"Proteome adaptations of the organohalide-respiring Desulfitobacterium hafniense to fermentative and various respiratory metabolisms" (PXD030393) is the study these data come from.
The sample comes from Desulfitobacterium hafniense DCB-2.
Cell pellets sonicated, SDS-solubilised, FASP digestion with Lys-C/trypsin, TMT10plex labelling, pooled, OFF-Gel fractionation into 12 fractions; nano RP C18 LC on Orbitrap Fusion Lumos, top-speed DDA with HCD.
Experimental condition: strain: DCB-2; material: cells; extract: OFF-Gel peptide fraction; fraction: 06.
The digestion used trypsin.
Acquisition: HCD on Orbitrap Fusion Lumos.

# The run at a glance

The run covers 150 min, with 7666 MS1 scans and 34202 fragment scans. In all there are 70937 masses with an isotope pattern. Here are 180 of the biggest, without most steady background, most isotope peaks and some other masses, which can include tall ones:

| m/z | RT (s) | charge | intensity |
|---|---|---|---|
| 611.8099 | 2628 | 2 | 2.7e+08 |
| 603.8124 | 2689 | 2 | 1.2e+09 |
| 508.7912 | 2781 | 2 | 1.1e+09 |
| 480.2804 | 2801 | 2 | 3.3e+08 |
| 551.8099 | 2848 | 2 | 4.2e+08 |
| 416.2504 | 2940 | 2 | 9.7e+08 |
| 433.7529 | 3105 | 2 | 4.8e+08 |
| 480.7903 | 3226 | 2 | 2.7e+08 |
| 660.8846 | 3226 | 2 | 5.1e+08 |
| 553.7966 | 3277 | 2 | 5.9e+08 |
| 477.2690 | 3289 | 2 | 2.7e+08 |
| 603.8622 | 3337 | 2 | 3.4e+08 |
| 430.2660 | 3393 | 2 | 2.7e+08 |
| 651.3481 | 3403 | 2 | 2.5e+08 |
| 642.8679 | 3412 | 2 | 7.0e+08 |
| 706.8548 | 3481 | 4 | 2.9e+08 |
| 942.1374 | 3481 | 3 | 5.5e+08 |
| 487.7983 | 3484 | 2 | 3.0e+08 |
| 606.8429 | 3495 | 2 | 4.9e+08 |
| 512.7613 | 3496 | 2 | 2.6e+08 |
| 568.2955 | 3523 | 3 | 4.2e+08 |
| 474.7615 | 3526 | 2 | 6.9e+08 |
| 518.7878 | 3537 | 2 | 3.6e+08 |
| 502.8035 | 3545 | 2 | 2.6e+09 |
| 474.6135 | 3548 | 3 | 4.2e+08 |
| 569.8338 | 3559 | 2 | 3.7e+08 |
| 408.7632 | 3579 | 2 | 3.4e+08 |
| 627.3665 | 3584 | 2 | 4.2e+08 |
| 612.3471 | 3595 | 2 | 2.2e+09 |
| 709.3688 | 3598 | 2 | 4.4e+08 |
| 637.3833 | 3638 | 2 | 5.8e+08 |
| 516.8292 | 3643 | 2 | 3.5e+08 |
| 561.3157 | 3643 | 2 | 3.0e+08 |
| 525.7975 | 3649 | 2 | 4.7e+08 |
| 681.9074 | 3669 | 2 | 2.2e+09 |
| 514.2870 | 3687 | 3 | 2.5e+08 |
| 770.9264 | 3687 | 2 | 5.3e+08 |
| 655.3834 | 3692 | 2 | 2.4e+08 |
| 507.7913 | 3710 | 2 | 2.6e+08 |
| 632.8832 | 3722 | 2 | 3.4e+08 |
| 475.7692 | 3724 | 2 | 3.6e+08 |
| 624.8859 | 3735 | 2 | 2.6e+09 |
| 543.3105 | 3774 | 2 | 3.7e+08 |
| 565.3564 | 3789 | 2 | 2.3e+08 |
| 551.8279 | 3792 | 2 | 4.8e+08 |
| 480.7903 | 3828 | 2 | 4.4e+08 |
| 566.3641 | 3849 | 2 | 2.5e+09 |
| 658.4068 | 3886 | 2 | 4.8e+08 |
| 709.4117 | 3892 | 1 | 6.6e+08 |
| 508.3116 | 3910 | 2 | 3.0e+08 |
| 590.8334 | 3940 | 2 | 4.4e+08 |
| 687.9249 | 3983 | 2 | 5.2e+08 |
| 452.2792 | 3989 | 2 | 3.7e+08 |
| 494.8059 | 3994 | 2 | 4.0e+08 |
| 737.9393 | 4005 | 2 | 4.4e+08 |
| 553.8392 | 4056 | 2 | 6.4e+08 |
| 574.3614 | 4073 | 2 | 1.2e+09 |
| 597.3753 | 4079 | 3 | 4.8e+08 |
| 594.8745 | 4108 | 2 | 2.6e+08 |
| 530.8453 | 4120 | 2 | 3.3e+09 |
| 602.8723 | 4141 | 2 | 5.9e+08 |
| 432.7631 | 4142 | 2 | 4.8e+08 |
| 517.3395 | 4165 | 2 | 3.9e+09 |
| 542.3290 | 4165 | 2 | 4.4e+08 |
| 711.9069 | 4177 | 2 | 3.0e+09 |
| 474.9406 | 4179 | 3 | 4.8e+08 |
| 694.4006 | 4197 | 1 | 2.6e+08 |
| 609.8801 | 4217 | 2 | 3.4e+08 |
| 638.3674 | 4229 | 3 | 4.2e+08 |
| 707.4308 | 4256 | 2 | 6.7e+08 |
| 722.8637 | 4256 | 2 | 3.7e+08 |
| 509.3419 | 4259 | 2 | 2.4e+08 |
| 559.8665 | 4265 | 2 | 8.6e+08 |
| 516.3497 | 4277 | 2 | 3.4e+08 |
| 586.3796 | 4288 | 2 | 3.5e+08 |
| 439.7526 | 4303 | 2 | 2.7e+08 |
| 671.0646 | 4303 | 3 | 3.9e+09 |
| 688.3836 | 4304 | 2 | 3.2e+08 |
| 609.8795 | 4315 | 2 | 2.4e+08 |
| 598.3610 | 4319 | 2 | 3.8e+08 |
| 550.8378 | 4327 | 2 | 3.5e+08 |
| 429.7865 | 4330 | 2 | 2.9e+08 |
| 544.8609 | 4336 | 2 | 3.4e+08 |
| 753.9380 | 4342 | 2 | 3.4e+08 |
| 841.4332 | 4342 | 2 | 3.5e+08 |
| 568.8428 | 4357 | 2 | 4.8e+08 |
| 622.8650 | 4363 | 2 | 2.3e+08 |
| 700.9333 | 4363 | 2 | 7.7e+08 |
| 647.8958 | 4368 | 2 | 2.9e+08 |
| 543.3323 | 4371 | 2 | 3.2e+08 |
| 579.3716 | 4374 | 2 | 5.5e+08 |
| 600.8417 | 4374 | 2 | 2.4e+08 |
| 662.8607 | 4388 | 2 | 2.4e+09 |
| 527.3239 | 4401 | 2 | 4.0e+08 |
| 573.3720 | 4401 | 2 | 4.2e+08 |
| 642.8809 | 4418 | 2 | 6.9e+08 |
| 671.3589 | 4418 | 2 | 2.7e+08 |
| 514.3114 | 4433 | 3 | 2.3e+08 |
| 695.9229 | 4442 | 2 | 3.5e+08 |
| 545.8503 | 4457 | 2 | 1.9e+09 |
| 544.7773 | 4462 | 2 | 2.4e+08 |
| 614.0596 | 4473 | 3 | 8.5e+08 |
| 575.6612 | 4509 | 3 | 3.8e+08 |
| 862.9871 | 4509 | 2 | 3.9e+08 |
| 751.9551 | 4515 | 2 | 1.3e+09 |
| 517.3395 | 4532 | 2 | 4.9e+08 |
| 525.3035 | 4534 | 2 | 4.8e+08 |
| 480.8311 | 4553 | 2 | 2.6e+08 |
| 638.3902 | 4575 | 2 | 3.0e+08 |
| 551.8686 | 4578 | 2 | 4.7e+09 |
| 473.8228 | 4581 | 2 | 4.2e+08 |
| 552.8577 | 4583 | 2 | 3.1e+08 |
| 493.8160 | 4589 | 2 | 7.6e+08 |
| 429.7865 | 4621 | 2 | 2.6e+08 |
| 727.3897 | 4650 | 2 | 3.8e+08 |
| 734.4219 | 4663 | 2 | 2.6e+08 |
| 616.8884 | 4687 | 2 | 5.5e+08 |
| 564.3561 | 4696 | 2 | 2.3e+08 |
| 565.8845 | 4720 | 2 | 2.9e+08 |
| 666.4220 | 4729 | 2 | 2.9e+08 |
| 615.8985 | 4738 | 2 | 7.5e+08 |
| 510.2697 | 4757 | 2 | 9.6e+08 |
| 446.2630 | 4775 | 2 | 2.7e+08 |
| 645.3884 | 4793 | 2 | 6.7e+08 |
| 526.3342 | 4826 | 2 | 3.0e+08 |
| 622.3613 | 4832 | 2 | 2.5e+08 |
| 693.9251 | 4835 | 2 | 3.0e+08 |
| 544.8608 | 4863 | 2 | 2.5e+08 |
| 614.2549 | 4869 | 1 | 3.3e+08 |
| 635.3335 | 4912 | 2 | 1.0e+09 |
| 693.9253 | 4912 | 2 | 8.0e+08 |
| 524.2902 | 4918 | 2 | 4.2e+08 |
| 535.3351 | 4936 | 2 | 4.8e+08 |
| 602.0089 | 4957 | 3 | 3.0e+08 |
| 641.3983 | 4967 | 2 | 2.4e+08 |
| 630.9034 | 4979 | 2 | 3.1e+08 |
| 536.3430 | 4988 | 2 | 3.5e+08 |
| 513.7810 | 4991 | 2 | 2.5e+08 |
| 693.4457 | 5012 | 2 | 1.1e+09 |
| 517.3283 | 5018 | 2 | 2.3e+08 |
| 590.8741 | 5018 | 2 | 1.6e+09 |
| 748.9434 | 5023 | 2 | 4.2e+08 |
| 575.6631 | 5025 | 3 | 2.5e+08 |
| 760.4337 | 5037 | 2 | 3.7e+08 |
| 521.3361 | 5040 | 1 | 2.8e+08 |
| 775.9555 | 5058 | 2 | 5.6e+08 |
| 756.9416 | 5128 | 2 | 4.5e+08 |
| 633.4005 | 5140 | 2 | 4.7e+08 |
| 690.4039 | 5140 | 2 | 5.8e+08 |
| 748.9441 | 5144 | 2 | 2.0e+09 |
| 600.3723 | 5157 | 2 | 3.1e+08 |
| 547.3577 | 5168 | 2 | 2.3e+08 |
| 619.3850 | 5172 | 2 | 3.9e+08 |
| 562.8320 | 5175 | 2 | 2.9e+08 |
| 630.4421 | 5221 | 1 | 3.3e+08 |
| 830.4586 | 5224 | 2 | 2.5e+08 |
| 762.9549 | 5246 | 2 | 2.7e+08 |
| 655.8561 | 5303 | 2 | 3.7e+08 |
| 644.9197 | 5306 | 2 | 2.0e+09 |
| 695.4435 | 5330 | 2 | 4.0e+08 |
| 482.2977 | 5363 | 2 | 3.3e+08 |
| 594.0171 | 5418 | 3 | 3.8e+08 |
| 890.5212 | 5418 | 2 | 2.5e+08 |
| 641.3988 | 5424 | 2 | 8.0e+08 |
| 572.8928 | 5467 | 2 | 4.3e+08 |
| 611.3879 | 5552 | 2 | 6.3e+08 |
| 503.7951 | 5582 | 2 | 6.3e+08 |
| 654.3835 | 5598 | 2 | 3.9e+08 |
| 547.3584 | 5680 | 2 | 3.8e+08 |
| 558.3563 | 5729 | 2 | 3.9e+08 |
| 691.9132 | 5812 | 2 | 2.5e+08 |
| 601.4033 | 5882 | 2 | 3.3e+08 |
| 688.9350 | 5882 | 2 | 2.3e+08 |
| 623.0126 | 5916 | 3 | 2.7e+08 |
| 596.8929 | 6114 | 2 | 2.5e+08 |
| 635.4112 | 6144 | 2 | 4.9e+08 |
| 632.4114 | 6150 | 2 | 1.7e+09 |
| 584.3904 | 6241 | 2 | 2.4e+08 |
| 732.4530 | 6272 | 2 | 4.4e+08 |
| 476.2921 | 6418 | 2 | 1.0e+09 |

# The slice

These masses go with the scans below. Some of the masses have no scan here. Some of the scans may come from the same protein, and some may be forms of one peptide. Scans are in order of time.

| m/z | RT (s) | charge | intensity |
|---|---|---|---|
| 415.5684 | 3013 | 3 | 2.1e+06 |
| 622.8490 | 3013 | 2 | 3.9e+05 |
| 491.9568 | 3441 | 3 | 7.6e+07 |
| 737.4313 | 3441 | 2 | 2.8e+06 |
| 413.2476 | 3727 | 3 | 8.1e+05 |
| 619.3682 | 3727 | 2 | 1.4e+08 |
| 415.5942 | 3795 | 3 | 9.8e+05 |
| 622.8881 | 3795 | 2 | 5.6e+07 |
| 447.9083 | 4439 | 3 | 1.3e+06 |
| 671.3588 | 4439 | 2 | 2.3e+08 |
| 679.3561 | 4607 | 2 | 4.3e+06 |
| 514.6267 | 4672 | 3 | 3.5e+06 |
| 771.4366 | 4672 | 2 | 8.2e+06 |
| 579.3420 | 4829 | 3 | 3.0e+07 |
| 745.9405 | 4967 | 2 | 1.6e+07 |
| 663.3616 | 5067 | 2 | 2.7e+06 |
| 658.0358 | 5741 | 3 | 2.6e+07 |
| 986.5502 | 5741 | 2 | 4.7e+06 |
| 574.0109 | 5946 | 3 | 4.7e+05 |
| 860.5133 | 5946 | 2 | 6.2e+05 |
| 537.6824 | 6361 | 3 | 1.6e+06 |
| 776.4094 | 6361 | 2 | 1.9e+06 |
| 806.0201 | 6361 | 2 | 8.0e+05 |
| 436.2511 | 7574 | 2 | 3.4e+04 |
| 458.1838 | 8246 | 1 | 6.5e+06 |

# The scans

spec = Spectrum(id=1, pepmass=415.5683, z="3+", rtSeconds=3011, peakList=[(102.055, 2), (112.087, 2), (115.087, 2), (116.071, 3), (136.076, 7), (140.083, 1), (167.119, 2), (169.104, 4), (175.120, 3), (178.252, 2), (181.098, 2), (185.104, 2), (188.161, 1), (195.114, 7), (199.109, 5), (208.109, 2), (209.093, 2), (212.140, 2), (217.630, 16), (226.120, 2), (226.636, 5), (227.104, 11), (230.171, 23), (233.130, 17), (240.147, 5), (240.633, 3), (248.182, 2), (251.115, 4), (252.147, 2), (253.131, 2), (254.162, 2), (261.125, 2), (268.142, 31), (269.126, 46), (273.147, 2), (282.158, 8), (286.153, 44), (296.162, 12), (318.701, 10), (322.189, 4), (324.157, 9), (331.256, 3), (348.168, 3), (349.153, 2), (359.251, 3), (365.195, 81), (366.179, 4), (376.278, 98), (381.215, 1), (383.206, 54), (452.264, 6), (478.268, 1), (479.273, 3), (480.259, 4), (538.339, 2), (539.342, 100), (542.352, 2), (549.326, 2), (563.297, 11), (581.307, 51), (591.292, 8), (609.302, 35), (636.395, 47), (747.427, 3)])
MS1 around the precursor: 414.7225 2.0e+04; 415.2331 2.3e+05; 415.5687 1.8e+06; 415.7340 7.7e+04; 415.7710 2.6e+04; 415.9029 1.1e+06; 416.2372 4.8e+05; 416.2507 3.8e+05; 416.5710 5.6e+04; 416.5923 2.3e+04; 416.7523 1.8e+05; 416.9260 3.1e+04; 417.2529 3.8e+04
Proposed peptides:
  ERPPEPYK[TMT6plex] | very strong, 99%
Source protein: Large ribosomal subunit protein uL6 (rplF, B8G1Y1)
Peaks accounted for: y2+ 539.342, y1+ 376.278, b3-H2O+ 365.195, b3+ 383.206, a5+ 581.307, y3+ 636.395, b2-NH3+ 269.126, b2+ 286.153, b5+ 609.302, b2-H2O+ 268.142, whole tag 230.171, internal-PY-CO 233.130, internal-PE 227.104, y3++ 318.701, internal-PPE 324.157, b5-H2O+ 591.292, Y immonium 136.076, internal-PP 195.114, a4+ 452.264, internal-PE-CO 199.109, b3-NH3+ 366.179, b4+ 480.259, y4-H2O+ 747.427, b4++ 240.633, y1-NH3+ 359.251, a1+ 102.055, internal-PE-H2O 209.093, internal-RP 254.162, y7-H2O++ 549.326, internal-PP-CO 167.119, internal-PY 261.125, R-NH3 immonium 112.087

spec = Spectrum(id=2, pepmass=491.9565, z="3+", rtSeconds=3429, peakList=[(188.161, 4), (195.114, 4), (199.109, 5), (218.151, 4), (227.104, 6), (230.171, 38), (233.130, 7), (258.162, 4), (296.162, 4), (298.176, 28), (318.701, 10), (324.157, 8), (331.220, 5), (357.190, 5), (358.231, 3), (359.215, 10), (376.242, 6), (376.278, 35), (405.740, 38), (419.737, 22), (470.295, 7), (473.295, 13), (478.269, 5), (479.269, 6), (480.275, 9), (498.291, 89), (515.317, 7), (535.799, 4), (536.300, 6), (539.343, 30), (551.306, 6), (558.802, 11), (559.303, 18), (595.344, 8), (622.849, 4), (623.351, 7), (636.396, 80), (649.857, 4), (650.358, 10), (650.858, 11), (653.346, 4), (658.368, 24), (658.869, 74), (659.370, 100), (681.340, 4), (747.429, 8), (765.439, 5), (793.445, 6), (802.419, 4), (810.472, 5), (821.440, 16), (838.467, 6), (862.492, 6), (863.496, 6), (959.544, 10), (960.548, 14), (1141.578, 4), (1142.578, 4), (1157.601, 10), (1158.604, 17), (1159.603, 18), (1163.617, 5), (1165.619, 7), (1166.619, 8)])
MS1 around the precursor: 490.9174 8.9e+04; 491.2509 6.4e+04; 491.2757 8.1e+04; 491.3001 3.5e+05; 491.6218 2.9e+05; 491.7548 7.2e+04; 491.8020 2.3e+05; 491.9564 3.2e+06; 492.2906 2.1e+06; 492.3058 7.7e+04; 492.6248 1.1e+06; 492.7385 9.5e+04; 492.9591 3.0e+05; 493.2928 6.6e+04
Against scan 1, this peptide measures about 229.16 Da heavier. Shared peaks include scan 1's y1+, y2+, y3+ and y3++. Shifted by that mass: scan 1's b2+ to 515.317, b5+ to 838.467.
Proposed peptides:
  [TMT6plex]-ERPPEPYK[TMT6plex] | very strong, 99%
Source protein: Large ribosomal subunit protein uL6 (rplF, B8G1Y1)
Peaks accounted for: b2-NH3+ 498.291, y3+ 636.396, whole tag 230.171, y1+ 376.278, y2+ 539.343, b3-NH3++ 298.176, b5++ 419.737, b5-NH3+ 821.440, y3++ 318.701, y6+ 959.544, b1+ 359.215, y6++ 480.275, internal-PPE 324.157, y4-H2O+ 747.429, b3-NH3+ 595.344, b2+ 515.317, y5+ isotope 863.496, y5+ 862.492, b5+ 838.467, internal-PE 227.104, a5+ 810.472, y4+ 765.439, internal-PE-CO 199.109, a1+ 331.220, b2++ 258.162, internal-PP 195.114

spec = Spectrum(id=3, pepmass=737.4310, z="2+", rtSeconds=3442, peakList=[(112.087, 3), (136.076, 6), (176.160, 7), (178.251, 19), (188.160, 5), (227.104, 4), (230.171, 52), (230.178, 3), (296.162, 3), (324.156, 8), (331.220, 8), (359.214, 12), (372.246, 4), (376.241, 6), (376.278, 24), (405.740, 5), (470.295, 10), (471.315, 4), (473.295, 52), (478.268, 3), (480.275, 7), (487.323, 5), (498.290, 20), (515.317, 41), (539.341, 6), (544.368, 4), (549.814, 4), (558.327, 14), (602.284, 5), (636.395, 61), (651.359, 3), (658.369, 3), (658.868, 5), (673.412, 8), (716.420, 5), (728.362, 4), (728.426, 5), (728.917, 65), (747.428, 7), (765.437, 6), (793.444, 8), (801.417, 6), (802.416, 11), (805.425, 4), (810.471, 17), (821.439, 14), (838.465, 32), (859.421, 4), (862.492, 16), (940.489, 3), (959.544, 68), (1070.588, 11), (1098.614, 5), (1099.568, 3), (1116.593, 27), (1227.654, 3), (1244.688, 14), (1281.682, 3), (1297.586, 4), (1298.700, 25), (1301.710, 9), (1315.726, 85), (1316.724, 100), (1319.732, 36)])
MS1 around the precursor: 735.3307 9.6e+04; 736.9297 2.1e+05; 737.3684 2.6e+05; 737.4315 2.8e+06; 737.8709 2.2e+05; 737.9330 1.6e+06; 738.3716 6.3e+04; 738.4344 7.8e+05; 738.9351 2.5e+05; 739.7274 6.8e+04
The same neutral mass as scan 2, at another charge and at about the same time. Recurring here: that scan's b5+, y1+, y2+, y3+, y4+, y5+, y6+ and y6++.
Proposed peptides:
  [TMT6plex]-ERPPEPYK[TMT6plex] | very strong, 99%
Source protein: Large ribosomal subunit protein uL6 (rplF, B8G1Y1)
Peaks accounted for: y6+ 959.544, parent-NH3++ 728.917, y3+ 636.395, whole tag 230.171, b2+ 515.317, b5+ 838.465, y1+ 376.278, b2-NH3+ 498.290, a5+ 810.471, y5+ 862.492, y7++ 558.327, b5-NH3+ 821.439, b1+ 359.214, a1+ 331.220, internal-PPE 324.156, y6++ 480.275, y4-H2O+ 747.428, y2+ 539.341, y4+ 765.437, Y immonium 136.076, parent-H2O++ 728.426, a2+ 487.323, y7-NH3+ 1098.614, y7-NH3++ 549.814, internal-PE 227.104, R-NH3 immonium 112.087

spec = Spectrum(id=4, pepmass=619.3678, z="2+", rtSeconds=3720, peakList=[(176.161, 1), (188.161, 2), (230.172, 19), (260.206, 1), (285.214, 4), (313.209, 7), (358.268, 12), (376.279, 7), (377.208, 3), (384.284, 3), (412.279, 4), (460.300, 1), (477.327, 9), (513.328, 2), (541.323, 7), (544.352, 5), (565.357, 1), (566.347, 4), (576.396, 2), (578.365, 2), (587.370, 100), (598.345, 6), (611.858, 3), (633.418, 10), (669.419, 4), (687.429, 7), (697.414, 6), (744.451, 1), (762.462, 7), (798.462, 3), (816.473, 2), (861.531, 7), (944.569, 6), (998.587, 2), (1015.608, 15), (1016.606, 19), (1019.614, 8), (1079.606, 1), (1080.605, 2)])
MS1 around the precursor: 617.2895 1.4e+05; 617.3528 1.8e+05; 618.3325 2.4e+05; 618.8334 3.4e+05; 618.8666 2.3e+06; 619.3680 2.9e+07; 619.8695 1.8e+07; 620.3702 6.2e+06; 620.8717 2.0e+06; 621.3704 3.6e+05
Proposed peptides:
  [TMT6plex]-M[Oxidation]VEGVTK[TMT6plex] | very strong, 99%
Source protein: Large ribosomal subunit protein uL6 (rplF, B8G1Y1)
Peaks accounted for: parent-CH4SO++ 587.370, whole tag 230.172, y1-H2O+ 358.268, y4+ 633.418, y2+ 477.327, y1+ 376.279, y6+ 861.531, y5+ 762.462, b3-CH4SO+ 541.323, b5-CH4SO+ 697.414, b4-CH4SO+ 598.345, b2-CH4SO+ 412.279, b1+ 377.208, b6-CH4SO+ 798.462, y3+ 576.396, y5-H2O+ 744.451, y2-NH3+ 460.300

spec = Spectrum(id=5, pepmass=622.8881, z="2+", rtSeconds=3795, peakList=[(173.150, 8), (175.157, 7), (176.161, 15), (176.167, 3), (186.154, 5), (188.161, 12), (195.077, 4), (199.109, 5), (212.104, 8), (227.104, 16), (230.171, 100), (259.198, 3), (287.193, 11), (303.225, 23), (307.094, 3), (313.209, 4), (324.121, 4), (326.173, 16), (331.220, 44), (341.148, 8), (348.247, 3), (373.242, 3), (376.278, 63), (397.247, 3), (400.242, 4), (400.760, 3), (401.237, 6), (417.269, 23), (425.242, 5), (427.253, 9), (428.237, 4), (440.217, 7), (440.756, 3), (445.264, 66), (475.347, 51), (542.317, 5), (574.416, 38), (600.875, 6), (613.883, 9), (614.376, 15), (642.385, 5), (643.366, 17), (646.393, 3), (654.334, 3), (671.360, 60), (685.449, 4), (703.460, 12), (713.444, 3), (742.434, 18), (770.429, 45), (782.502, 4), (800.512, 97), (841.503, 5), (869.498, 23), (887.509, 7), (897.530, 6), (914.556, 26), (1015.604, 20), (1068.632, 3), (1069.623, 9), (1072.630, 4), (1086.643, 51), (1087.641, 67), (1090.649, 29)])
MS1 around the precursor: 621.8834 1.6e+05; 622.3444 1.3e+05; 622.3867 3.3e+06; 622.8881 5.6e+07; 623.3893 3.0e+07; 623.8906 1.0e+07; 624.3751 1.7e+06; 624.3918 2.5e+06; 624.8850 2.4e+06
Proposed peptides:
  [TMT6plex]-TNPEVVK[TMT6plex] | very strong, 99%
Source protein: Serine--tRNA ligase (serS, B8FXX3)
Peaks accounted for: whole tag 230.171, y5+ 800.512, b2+ 445.264, y1+ 376.278, b4+ 671.360, y2+ 475.347, b5+ 770.429, b1+ 331.220, y3+ 574.416, y6+ 914.556, a2+ 417.269, a1+ 303.225, b6+ 869.498, a5+ 742.434, a4+ 643.366, internal-PE 227.104, internal-PEV 326.173, parent-NH3++ 614.376, y4+ 703.460, parent-H2O++ 613.883, b2-H2O+ 427.253, internal-NP 212.104, internal-NPE 341.148, internal-NPEV 440.217, y6-NH3+ 897.530, b3+ 542.317, internal-PEVV 425.242, internal-PE-CO 199.109, a6+ 841.503, b2-NH3+ 428.237, y4-H2O+ 685.449, y5-H2O+ 782.502, b4-NH3+ 654.334, y5++ 400.760

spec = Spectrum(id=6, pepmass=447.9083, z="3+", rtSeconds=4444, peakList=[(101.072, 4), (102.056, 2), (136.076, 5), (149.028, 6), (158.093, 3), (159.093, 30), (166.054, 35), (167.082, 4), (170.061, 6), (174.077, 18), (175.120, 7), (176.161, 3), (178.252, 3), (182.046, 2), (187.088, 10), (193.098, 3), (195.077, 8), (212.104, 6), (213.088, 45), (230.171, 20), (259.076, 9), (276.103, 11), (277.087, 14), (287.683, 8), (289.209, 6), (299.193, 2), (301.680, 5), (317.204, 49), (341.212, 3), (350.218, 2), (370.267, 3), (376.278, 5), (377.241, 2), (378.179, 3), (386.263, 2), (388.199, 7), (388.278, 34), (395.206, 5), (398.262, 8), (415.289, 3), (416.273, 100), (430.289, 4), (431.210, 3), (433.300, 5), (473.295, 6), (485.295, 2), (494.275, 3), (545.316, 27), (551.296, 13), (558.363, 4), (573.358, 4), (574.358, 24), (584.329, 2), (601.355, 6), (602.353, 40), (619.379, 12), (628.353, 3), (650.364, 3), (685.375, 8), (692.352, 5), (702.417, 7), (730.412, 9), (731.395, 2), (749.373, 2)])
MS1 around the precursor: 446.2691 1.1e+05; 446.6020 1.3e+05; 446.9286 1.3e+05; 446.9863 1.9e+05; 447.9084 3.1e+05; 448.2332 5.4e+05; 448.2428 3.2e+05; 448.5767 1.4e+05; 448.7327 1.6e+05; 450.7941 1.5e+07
Proposed peptides:
  [TMT6plex]-SLDM[Oxidation]VGVGYR | very strong, 99%
Source protein: Large ribosomal subunit protein uL6 (rplF, B8G1Y1)
Peaks accounted for: b1+ 317.204, b3+ 545.316, whole tag 230.171, y5+ 551.296, y1+ 175.120, a1+ 289.209, Y immonium 136.076, b4+ 692.352, y3+ 395.206, b2+ 430.289, y4+ 494.275, y1-NH3+ 158.093, y6+ 650.364, y3-NH3+ 378.179, b4-CH4SO+ 628.353

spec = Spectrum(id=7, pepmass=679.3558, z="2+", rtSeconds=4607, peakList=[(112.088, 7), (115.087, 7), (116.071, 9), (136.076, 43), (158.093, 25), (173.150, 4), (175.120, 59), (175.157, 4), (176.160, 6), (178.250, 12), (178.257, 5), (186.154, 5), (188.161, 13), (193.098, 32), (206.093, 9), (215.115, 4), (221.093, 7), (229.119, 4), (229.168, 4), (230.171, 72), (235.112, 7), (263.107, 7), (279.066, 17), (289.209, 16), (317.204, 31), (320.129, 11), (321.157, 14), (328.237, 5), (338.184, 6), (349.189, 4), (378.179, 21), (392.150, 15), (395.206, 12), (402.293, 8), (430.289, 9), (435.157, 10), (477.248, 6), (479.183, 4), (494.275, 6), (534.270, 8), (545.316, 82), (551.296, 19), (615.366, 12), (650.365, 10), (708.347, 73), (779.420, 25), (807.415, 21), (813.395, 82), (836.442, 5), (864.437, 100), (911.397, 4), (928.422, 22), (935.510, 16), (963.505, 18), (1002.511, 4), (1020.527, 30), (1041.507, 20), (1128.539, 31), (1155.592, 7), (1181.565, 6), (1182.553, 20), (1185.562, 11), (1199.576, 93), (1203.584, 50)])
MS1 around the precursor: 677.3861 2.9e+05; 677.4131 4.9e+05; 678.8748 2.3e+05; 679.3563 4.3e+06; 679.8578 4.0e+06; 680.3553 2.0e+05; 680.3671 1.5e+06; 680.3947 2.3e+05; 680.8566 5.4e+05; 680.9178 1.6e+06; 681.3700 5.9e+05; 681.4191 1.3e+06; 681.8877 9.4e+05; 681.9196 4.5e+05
Compared with scan 6, this peptide measures about 15.99 Da heavier. The peaks in common include that scan's b1+, b2+, b3+, y1+, y3+, y4+, y5+ and y6+. Shifted by that mass: scan 6's b4+ to 708.347.
Proposed peptides:
  [TMT6plex]-SLDM[Dioxidation]VGVGYR | strong, 90%
Source protein: Large ribosomal subunit protein uL6 (rplF, B8G1Y1)
Peaks accounted for: b6+ 864.437, b3+ 545.316, y7+ 813.395, b4+ 708.347, whole tag 230.171, y1+ 175.120, Y immonium 136.076, internal-GY-CO 193.098, b1+ 317.204, b8+ 1020.527, a5+ 779.420, y1-NH3+ 158.093, y8+ 928.422, b5+ 807.415, y3-NH3+ 378.179, y9+ 1041.507, y5+ 551.296, b7+ 963.505, internal-DM[Dioxidation] 279.066, a1+ 289.209, a7+ 935.510, internal-LDM[Dioxidation] 392.150, y2-NH3+ 321.157, y3+ 395.206, internal-M[Dioxidation]VG 320.129, y6+ 650.365, internal-DM[Dioxidation]VG 435.157, b2+ 430.289, y5-NH3+ 534.270, a2+ 402.293, R-NH3 immonium 112.088, internal-M[Dioxidation]V-CO 235.112, internal-M[Dioxidation]V 263.107, internal-GY 221.093, y4-NH3+ 477.248, y4+ 494.275, y2+ 338.184, a6+ 836.442, y8-NH3+ 911.397, b8-H2O+ 1002.511, internal-LD 229.119

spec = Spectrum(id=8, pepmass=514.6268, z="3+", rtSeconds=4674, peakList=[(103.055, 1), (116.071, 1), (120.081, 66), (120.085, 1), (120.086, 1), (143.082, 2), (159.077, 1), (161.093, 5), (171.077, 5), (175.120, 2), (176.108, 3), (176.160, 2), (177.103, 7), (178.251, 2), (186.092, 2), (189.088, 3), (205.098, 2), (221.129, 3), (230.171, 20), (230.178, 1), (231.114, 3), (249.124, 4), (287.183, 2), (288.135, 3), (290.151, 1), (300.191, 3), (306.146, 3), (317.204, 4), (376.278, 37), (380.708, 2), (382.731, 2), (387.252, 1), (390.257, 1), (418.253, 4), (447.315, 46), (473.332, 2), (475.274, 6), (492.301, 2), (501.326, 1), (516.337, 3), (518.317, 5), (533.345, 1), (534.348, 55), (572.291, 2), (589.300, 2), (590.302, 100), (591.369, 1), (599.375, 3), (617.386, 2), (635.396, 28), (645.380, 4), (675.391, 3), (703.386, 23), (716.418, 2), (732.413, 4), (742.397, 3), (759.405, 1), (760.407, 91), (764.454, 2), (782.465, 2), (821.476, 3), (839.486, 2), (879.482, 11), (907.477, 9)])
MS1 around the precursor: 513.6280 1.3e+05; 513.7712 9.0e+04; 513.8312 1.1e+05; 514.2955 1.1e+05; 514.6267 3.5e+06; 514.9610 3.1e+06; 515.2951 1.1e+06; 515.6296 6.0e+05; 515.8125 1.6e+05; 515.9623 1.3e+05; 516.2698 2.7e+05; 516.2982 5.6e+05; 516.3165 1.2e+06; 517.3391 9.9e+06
Proposed peptides:
  [TMT6plex]-STGDLGFTSAK[TMT6plex] | very strong, 99%
Source protein: Serine--tRNA ligase (serS, B8FXX3)
Peaks accounted for: b4+ 590.302, b6+ 760.407, F immonium 120.081, y3+ 534.348, y2+ 447.315, y1+ 376.278, y4+ 635.396, b5+ 703.386, whole tag 230.171, a7+ 879.482, b7+ 907.477, internal-GF-CO 177.103, b3+ 475.274, internal-TS-CO 161.093, internal-TS-H2O 171.077, b1+ 317.204, a6+ 732.413, internal-FT 249.124, b2+ 418.253, y3-H2O+ 516.337, a5+ 675.391, internal-TS 189.088, internal-FT-H2O 231.114, internal-GFT 306.146, internal-GFT-H2O 288.135, b6-H2O+ 742.397, y6-H2O+ 821.476, internal-FT-CO 221.129, y4-H2O+ 617.386, y5+ 782.465, y5-H2O+ 764.454, internal-GF 205.098, y6+ 839.486, y5-H2O++ 382.731, b4-H2O+ 572.291, internal-TG 159.077, a2+ 390.257

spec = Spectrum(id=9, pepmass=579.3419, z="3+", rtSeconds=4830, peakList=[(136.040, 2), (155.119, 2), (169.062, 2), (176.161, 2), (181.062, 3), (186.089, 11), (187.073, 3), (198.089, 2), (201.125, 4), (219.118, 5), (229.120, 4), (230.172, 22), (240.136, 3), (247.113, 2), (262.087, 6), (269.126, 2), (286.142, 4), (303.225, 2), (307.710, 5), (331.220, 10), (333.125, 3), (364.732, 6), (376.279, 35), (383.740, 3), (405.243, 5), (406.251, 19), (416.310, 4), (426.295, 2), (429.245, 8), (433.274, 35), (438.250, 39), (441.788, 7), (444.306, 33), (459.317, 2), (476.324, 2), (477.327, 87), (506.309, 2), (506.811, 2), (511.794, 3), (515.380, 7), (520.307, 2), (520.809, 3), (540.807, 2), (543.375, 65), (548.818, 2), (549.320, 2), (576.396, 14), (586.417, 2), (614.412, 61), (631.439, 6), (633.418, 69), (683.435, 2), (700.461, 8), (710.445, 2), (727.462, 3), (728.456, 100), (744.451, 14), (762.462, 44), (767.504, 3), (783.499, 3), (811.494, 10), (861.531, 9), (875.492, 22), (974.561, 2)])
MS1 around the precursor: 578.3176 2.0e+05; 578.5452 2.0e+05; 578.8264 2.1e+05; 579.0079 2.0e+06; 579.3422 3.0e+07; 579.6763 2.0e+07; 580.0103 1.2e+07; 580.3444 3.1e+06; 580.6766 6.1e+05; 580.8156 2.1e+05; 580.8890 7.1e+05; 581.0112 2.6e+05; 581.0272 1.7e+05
Relative to scan 4, this peptide measures about 498.28 Da heavier. The peaks in common include that scan's y1+, y2+, y3+, y4+, y5+ and y6+. Shifted by that mass: that scan's b1+ to 875.492 (b6+ here).
Proposed peptides:
  [TMT6plex]-TLVANM[Oxidation]VEGVTK[TMT6plex] | very strong, 99%
Source protein: Large ribosomal subunit protein uL6 (rplF, B8G1Y1)
Peaks accounted for: b5+ 728.456, y2+ 477.327, y4+ 633.418, b3+ 543.375, b4+ 614.412, y5+ 762.462, y1+ 376.279, b2+ 444.306, b6+ 875.492, whole tag 230.172, y3+ 576.396, y5-H2O+ 744.451, internal-AN 186.089, b1+ 331.220, b6-CH4SO+ 811.494, y6+ 861.531, a5+ 700.461, a3+ 515.380, internal-NM[Oxidation] 262.087, internal-M[Oxidation]V-CO 219.118, internal-VT 201.125, internal-VEG 286.142, a2+ 416.310, internal-VE 229.120, internal-ANM[Oxidation] 333.125, internal-EG 187.073, y2-H2O+ 459.317, internal-EG-H2O 169.062, a4+ 586.417, internal-M[Oxidation]V 247.113, b5-H2O+ 710.445, a1+ 303.225, b2-H2O+ 426.295, b7+ 974.561

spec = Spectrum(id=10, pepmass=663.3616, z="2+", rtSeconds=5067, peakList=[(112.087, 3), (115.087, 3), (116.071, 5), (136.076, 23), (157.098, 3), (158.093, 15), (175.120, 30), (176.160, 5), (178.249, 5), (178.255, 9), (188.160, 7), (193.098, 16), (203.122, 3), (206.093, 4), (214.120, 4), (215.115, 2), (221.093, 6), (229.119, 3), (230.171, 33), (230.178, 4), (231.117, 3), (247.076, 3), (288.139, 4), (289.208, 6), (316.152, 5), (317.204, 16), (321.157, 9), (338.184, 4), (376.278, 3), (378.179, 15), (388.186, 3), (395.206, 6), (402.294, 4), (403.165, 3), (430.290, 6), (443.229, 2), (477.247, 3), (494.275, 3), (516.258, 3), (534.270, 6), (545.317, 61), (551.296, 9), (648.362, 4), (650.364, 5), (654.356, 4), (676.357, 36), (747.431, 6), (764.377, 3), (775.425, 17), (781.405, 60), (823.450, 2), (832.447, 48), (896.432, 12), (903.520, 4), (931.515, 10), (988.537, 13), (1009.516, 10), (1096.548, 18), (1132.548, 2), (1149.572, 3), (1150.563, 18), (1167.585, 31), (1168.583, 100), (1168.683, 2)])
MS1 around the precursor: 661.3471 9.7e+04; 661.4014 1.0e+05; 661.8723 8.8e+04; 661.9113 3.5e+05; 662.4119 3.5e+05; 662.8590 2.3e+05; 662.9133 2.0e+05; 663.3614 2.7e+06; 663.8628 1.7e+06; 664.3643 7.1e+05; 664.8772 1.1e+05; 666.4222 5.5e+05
Against scan 6, the neutral mass is about 15.99 Da lighter. Shared peaks include that scan's b1+, b2+, b3+, y1+, y3+, y4+, y5+ and y6+. Moved by the same mass: scan 6's b4+ to 676.357.
Proposed peptides:
  [TMT6plex]-SLDMVGVGYR | very strong, 99%
Source protein: Large ribosomal subunit protein uL6 (rplF, B8G1Y1)
Peaks accounted for: b3+ 545.317, y7+ 781.405, b6+ 832.447, b4+ 676.357, whole tag 230.171, y1+ 175.120, Y immonium 136.076, b5+ 775.425, internal-GY-CO 193.098, b1+ 317.204, y3-NH3+ 378.179, y1-NH3+ 158.093, b8+ 988.537, y8+ 896.432, y9+ 1009.516, b7+ 931.515, y2-NH3+ 321.157, y5+ 551.296, a1+ 289.208, y3+ 395.206, y5-NH3+ 534.270, b2+ 430.290, internal-GY 221.093, a5+ 747.431, y6+ 650.364, a7+ 903.520, internal-MVG 288.139, a2+ 402.294, parent-H2O++ 654.356, y2+ 338.184, internal-GVG 214.120, a4+ 648.362, internal-MV-CO 203.122, y4-NH3+ 477.247, y4+ 494.275, R-NH3 immonium 112.087, y7-NH3+ 764.377, internal-DMVG 403.165, internal-VG 157.098, internal-MV 231.117, internal-LD 229.119, internal-DM 247.076

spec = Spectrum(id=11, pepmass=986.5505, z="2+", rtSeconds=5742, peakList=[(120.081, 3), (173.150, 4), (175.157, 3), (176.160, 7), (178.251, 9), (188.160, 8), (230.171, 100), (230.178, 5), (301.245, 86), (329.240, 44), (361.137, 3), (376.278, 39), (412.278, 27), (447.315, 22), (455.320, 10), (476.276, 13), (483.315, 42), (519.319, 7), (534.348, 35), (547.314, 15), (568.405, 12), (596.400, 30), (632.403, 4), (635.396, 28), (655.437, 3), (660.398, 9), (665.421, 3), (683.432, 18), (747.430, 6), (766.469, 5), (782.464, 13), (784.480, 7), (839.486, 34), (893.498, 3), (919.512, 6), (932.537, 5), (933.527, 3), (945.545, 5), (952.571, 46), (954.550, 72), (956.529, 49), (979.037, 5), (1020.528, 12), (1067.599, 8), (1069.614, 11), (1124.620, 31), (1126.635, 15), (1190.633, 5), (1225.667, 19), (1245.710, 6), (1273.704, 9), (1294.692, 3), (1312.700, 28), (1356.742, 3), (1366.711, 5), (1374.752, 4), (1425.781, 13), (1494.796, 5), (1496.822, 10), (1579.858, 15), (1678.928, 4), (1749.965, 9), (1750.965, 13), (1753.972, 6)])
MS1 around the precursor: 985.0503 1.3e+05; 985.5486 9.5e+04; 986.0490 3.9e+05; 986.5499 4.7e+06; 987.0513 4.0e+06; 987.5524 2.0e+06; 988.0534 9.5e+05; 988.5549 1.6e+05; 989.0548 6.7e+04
Against scan 8, this peptide measures about 430.23 Da heavier. Shared peaks include scan 8's y1+, y2+, y3+, y4+, y5+ and y6+. Moved by the same mass: that scan's b1+ to 747.430 (b5+ here), b4+ to 1020.528 (b8+ here), b6+ to 1190.633 (b10+ here).
Proposed peptides:
  [TMT6plex]-VM[Oxidation]ALSTGDLGFTSAK[TMT6plex] | very strong, 99%
Source protein: Serine--tRNA ligase (serS, B8FXX3)
Peaks accounted for: whole tag 230.171, a1+ 301.245, parent-CH4SO++ 954.550, b8-CH4SO+ 956.529, y7+ 952.571, b1+ 329.240, b3-CH4SO+ 483.315, y1+ 376.278, y3+ 534.348, y6+ 839.486, y9+ 1124.620, b4-CH4SO+ 596.400, y4+ 635.396, y11+ 1312.700, b2-CH4SO+ 412.278, y2+ 447.315, y10+ 1225.667, b5-CH4SO+ 683.432, y14-CH4SO+ 1579.858, b3+ 547.314, b10-CH4SO+ 1126.635, b2+ 476.276, y12+ 1425.781, y5+ 782.464, b8+ 1020.528, b9-CH4SO+ 1069.614, y13+ 1496.822, b11-CH4SO+ 1273.704, b4+ 660.398, y8+ 1067.599, a3+ 519.319, b6-CH4SO+ 784.480, b5+ 747.430, b10+ 1190.633, a4+ 632.403, b12-CH4SO+ 1374.752, F immonium 120.081, y11-H2O+ 1294.692, internal-STGD 361.137

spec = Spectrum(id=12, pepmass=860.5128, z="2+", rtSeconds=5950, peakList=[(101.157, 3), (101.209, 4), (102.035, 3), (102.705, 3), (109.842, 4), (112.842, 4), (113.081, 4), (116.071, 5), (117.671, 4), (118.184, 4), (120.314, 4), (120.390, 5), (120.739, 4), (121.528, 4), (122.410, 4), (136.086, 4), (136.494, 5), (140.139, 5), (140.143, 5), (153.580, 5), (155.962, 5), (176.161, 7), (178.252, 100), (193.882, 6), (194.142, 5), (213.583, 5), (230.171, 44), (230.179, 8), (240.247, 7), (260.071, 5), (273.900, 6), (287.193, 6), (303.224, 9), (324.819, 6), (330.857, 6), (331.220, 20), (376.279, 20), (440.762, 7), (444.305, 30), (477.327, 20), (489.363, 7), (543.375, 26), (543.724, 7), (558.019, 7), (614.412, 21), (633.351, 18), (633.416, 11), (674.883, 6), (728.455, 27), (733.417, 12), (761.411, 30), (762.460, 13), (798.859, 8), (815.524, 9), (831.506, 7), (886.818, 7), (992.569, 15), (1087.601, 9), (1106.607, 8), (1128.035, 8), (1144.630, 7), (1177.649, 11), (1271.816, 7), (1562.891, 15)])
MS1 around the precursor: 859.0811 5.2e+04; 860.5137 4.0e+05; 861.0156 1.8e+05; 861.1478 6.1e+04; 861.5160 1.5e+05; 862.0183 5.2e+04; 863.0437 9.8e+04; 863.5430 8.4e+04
Against scan 9, the neutral mass is about 15.99 Da lighter. Shared peaks include scan 9's b2+, b3+, b4+, b5+, y1+, y2+, y4+ and y5+.
Proposed peptides:
  [TMT6plex]-TLVANMVEGVTK[TMT6plex] | very strong, 99%
Source protein: Large ribosomal subunit protein uL6 (rplF, B8G1Y1)
Peaks accounted for: whole tag 230.171, b2+ 444.305, b5+ 728.455, b3+ 543.375, b4+ 614.412, y1+ 376.279, b1+ 331.220, y2+ 477.327, y7+ 992.569, y5+ 762.460, y4+ 633.416, y9+ 1177.649, b8+ 1087.601, a1+ 303.224, y8+ 1106.607, b9+ 1144.630

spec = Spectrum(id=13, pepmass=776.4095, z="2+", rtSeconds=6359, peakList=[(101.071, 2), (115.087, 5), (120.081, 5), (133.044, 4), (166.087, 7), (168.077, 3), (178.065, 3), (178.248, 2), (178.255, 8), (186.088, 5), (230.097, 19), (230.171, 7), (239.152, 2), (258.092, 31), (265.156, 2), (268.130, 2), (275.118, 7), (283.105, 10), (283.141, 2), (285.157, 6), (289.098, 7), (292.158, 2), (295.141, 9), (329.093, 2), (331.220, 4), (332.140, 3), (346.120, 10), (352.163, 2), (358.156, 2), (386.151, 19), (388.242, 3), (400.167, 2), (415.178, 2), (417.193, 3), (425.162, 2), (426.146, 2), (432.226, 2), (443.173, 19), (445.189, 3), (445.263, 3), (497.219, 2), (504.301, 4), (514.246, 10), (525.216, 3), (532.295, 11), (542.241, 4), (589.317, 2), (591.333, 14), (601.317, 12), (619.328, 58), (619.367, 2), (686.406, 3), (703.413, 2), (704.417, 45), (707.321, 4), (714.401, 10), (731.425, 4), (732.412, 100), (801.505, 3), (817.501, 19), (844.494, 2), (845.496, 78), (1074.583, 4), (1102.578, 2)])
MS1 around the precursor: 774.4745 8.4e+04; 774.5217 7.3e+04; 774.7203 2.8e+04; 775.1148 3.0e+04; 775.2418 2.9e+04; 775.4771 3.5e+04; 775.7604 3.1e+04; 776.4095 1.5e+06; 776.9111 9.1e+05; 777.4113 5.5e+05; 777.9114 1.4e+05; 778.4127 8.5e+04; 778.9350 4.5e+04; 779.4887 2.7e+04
Proposed peptides: no confident match

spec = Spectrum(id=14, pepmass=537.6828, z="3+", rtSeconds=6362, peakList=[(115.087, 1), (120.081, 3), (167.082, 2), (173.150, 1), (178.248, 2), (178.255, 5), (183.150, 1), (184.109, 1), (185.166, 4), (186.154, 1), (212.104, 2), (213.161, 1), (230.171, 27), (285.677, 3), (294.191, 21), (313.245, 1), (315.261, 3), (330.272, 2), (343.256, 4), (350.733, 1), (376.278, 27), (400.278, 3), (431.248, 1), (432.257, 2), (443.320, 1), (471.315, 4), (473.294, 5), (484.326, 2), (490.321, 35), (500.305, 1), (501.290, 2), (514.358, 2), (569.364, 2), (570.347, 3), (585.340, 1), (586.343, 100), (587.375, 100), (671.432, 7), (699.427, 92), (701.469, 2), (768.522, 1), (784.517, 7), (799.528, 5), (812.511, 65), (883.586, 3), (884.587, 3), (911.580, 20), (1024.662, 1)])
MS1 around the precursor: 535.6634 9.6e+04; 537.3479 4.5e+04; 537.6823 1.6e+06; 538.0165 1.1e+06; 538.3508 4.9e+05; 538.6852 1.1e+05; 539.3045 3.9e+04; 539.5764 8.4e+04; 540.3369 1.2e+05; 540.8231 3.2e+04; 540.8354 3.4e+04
Proposed peptides:
  [TMT6plex]-LGADIIVLPNK[TMT6plex] | very strong, 99%
Source protein: ABC3 transporter permease C-terminal domain-containing protein (Dhaf_3474, B8FQ31)
Peaks accounted for: y3+ 587.375, b4+ 586.343, b5+ 699.427, b6+ 812.511, y2+ 490.321, y1+ 376.278, whole tag 230.171, y3++ 294.191, b7+ 911.580, a5+ 671.432, a6+ 784.517, y2-NH3+ 473.294, y5+ 799.528, b1+ 343.256, b3+ 471.315, internal-IV-CO 185.166, y3-NH3++ 285.677, b2+ 400.278, a7+ isotope 884.587, a1+ 315.261, y3-NH3+ 570.347, a7+ 883.586, internal-PN 212.104, y3-H2O+ 569.364, internal-IV 213.161, b8+ 1024.662, a3+ 443.320, internal-PN-CO 184.109, y4++ 350.733

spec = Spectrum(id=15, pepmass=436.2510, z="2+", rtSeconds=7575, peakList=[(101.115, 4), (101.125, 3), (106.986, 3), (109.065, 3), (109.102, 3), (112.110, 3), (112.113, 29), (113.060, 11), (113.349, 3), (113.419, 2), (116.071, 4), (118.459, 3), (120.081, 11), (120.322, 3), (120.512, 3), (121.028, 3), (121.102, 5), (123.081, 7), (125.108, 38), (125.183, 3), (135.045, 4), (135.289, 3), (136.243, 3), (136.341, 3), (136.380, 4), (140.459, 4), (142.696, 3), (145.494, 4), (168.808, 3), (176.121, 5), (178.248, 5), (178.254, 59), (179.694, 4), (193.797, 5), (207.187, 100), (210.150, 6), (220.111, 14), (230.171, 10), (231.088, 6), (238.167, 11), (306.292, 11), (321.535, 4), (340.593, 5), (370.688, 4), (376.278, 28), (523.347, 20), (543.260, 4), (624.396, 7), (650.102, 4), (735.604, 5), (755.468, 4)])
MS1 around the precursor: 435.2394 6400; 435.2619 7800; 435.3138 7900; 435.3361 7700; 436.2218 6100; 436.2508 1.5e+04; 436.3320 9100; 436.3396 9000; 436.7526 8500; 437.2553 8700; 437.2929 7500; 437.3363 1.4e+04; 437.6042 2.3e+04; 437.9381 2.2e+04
Proposed peptides: unknown

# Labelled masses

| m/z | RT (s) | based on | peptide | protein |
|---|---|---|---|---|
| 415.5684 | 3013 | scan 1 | ERPPEPYK[TMT6plex] | rplF |
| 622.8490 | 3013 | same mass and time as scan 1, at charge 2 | ERPPEPYK[TMT6plex] | rplF |
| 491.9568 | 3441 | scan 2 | [TMT6plex]-ERPPEPYK[TMT6plex] | rplF |
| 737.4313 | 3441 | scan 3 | [TMT6plex]-ERPPEPYK[TMT6plex] | rplF |
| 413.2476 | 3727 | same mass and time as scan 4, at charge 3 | [TMT6plex]-M[Oxidation]VEGVTK[TMT6plex] | rplF |
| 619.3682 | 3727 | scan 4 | [TMT6plex]-M[Oxidation]VEGVTK[TMT6plex] | rplF |
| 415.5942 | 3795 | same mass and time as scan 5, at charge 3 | [TMT6plex]-TNPEVVK[TMT6plex] | serS |
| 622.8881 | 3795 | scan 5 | [TMT6plex]-TNPEVVK[TMT6plex] | serS |
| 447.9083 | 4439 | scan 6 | [TMT6plex]-SLDM[Oxidation]VGVGYR | rplF |
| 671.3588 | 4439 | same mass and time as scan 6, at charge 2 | [TMT6plex]-SLDM[Oxidation]VGVGYR | rplF |
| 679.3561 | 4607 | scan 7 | [TMT6plex]-SLDM[Dioxidation]VGVGYR | rplF |
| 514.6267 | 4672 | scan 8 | [TMT6plex]-STGDLGFTSAK[TMT6plex] | serS |
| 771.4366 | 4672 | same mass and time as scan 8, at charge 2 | [TMT6plex]-STGDLGFTSAK[TMT6plex] | serS |
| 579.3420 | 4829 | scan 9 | [TMT6plex]-TLVANM[Oxidation]VEGVTK[TMT6plex] | rplF |
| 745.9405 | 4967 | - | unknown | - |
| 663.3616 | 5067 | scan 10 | [TMT6plex]-SLDMVGVGYR | rplF |
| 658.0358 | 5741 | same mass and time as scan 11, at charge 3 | [TMT6plex]-VM[Oxidation]ALSTGDLGFTSAK[TMT6plex] | serS |
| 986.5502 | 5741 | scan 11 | [TMT6plex]-VM[Oxidation]ALSTGDLGFTSAK[TMT6plex] | serS |
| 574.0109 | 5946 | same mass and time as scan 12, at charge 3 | [TMT6plex]-TLVANMVEGVTK[TMT6plex] | rplF |
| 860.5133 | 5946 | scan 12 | [TMT6plex]-TLVANMVEGVTK[TMT6plex] | rplF |
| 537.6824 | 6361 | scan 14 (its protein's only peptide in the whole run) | [TMT6plex]-LGADIIVLPNK[TMT6plex] | ABC3 transporter permease C-terminal domain-containing protein (B8FQ31) (rests on one peptide) |
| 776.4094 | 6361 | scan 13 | unknown | - |
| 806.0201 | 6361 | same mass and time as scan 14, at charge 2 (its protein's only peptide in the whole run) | [TMT6plex]-LGADIIVLPNK[TMT6plex] | ABC3 transporter permease C-terminal domain-containing protein (B8FQ31) (rests on one peptide) |
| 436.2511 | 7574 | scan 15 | unknown | - |
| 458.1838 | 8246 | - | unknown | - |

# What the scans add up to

- Scans 1, 2, 3, 4, 6, 7, 9, 10 and 12: 4 peptides of Large ribosomal subunit protein uL6 (rplF, B8G1Y1). These scans cover residues 70-81, 86-95 and 151-158 of its 184 residues.
- Scans 5, 8 and 11: 3 peptides of Serine--tRNA ligase (serS, B8FXX3). These scans cover residues 9-15 and 317-331 of its 421 residues.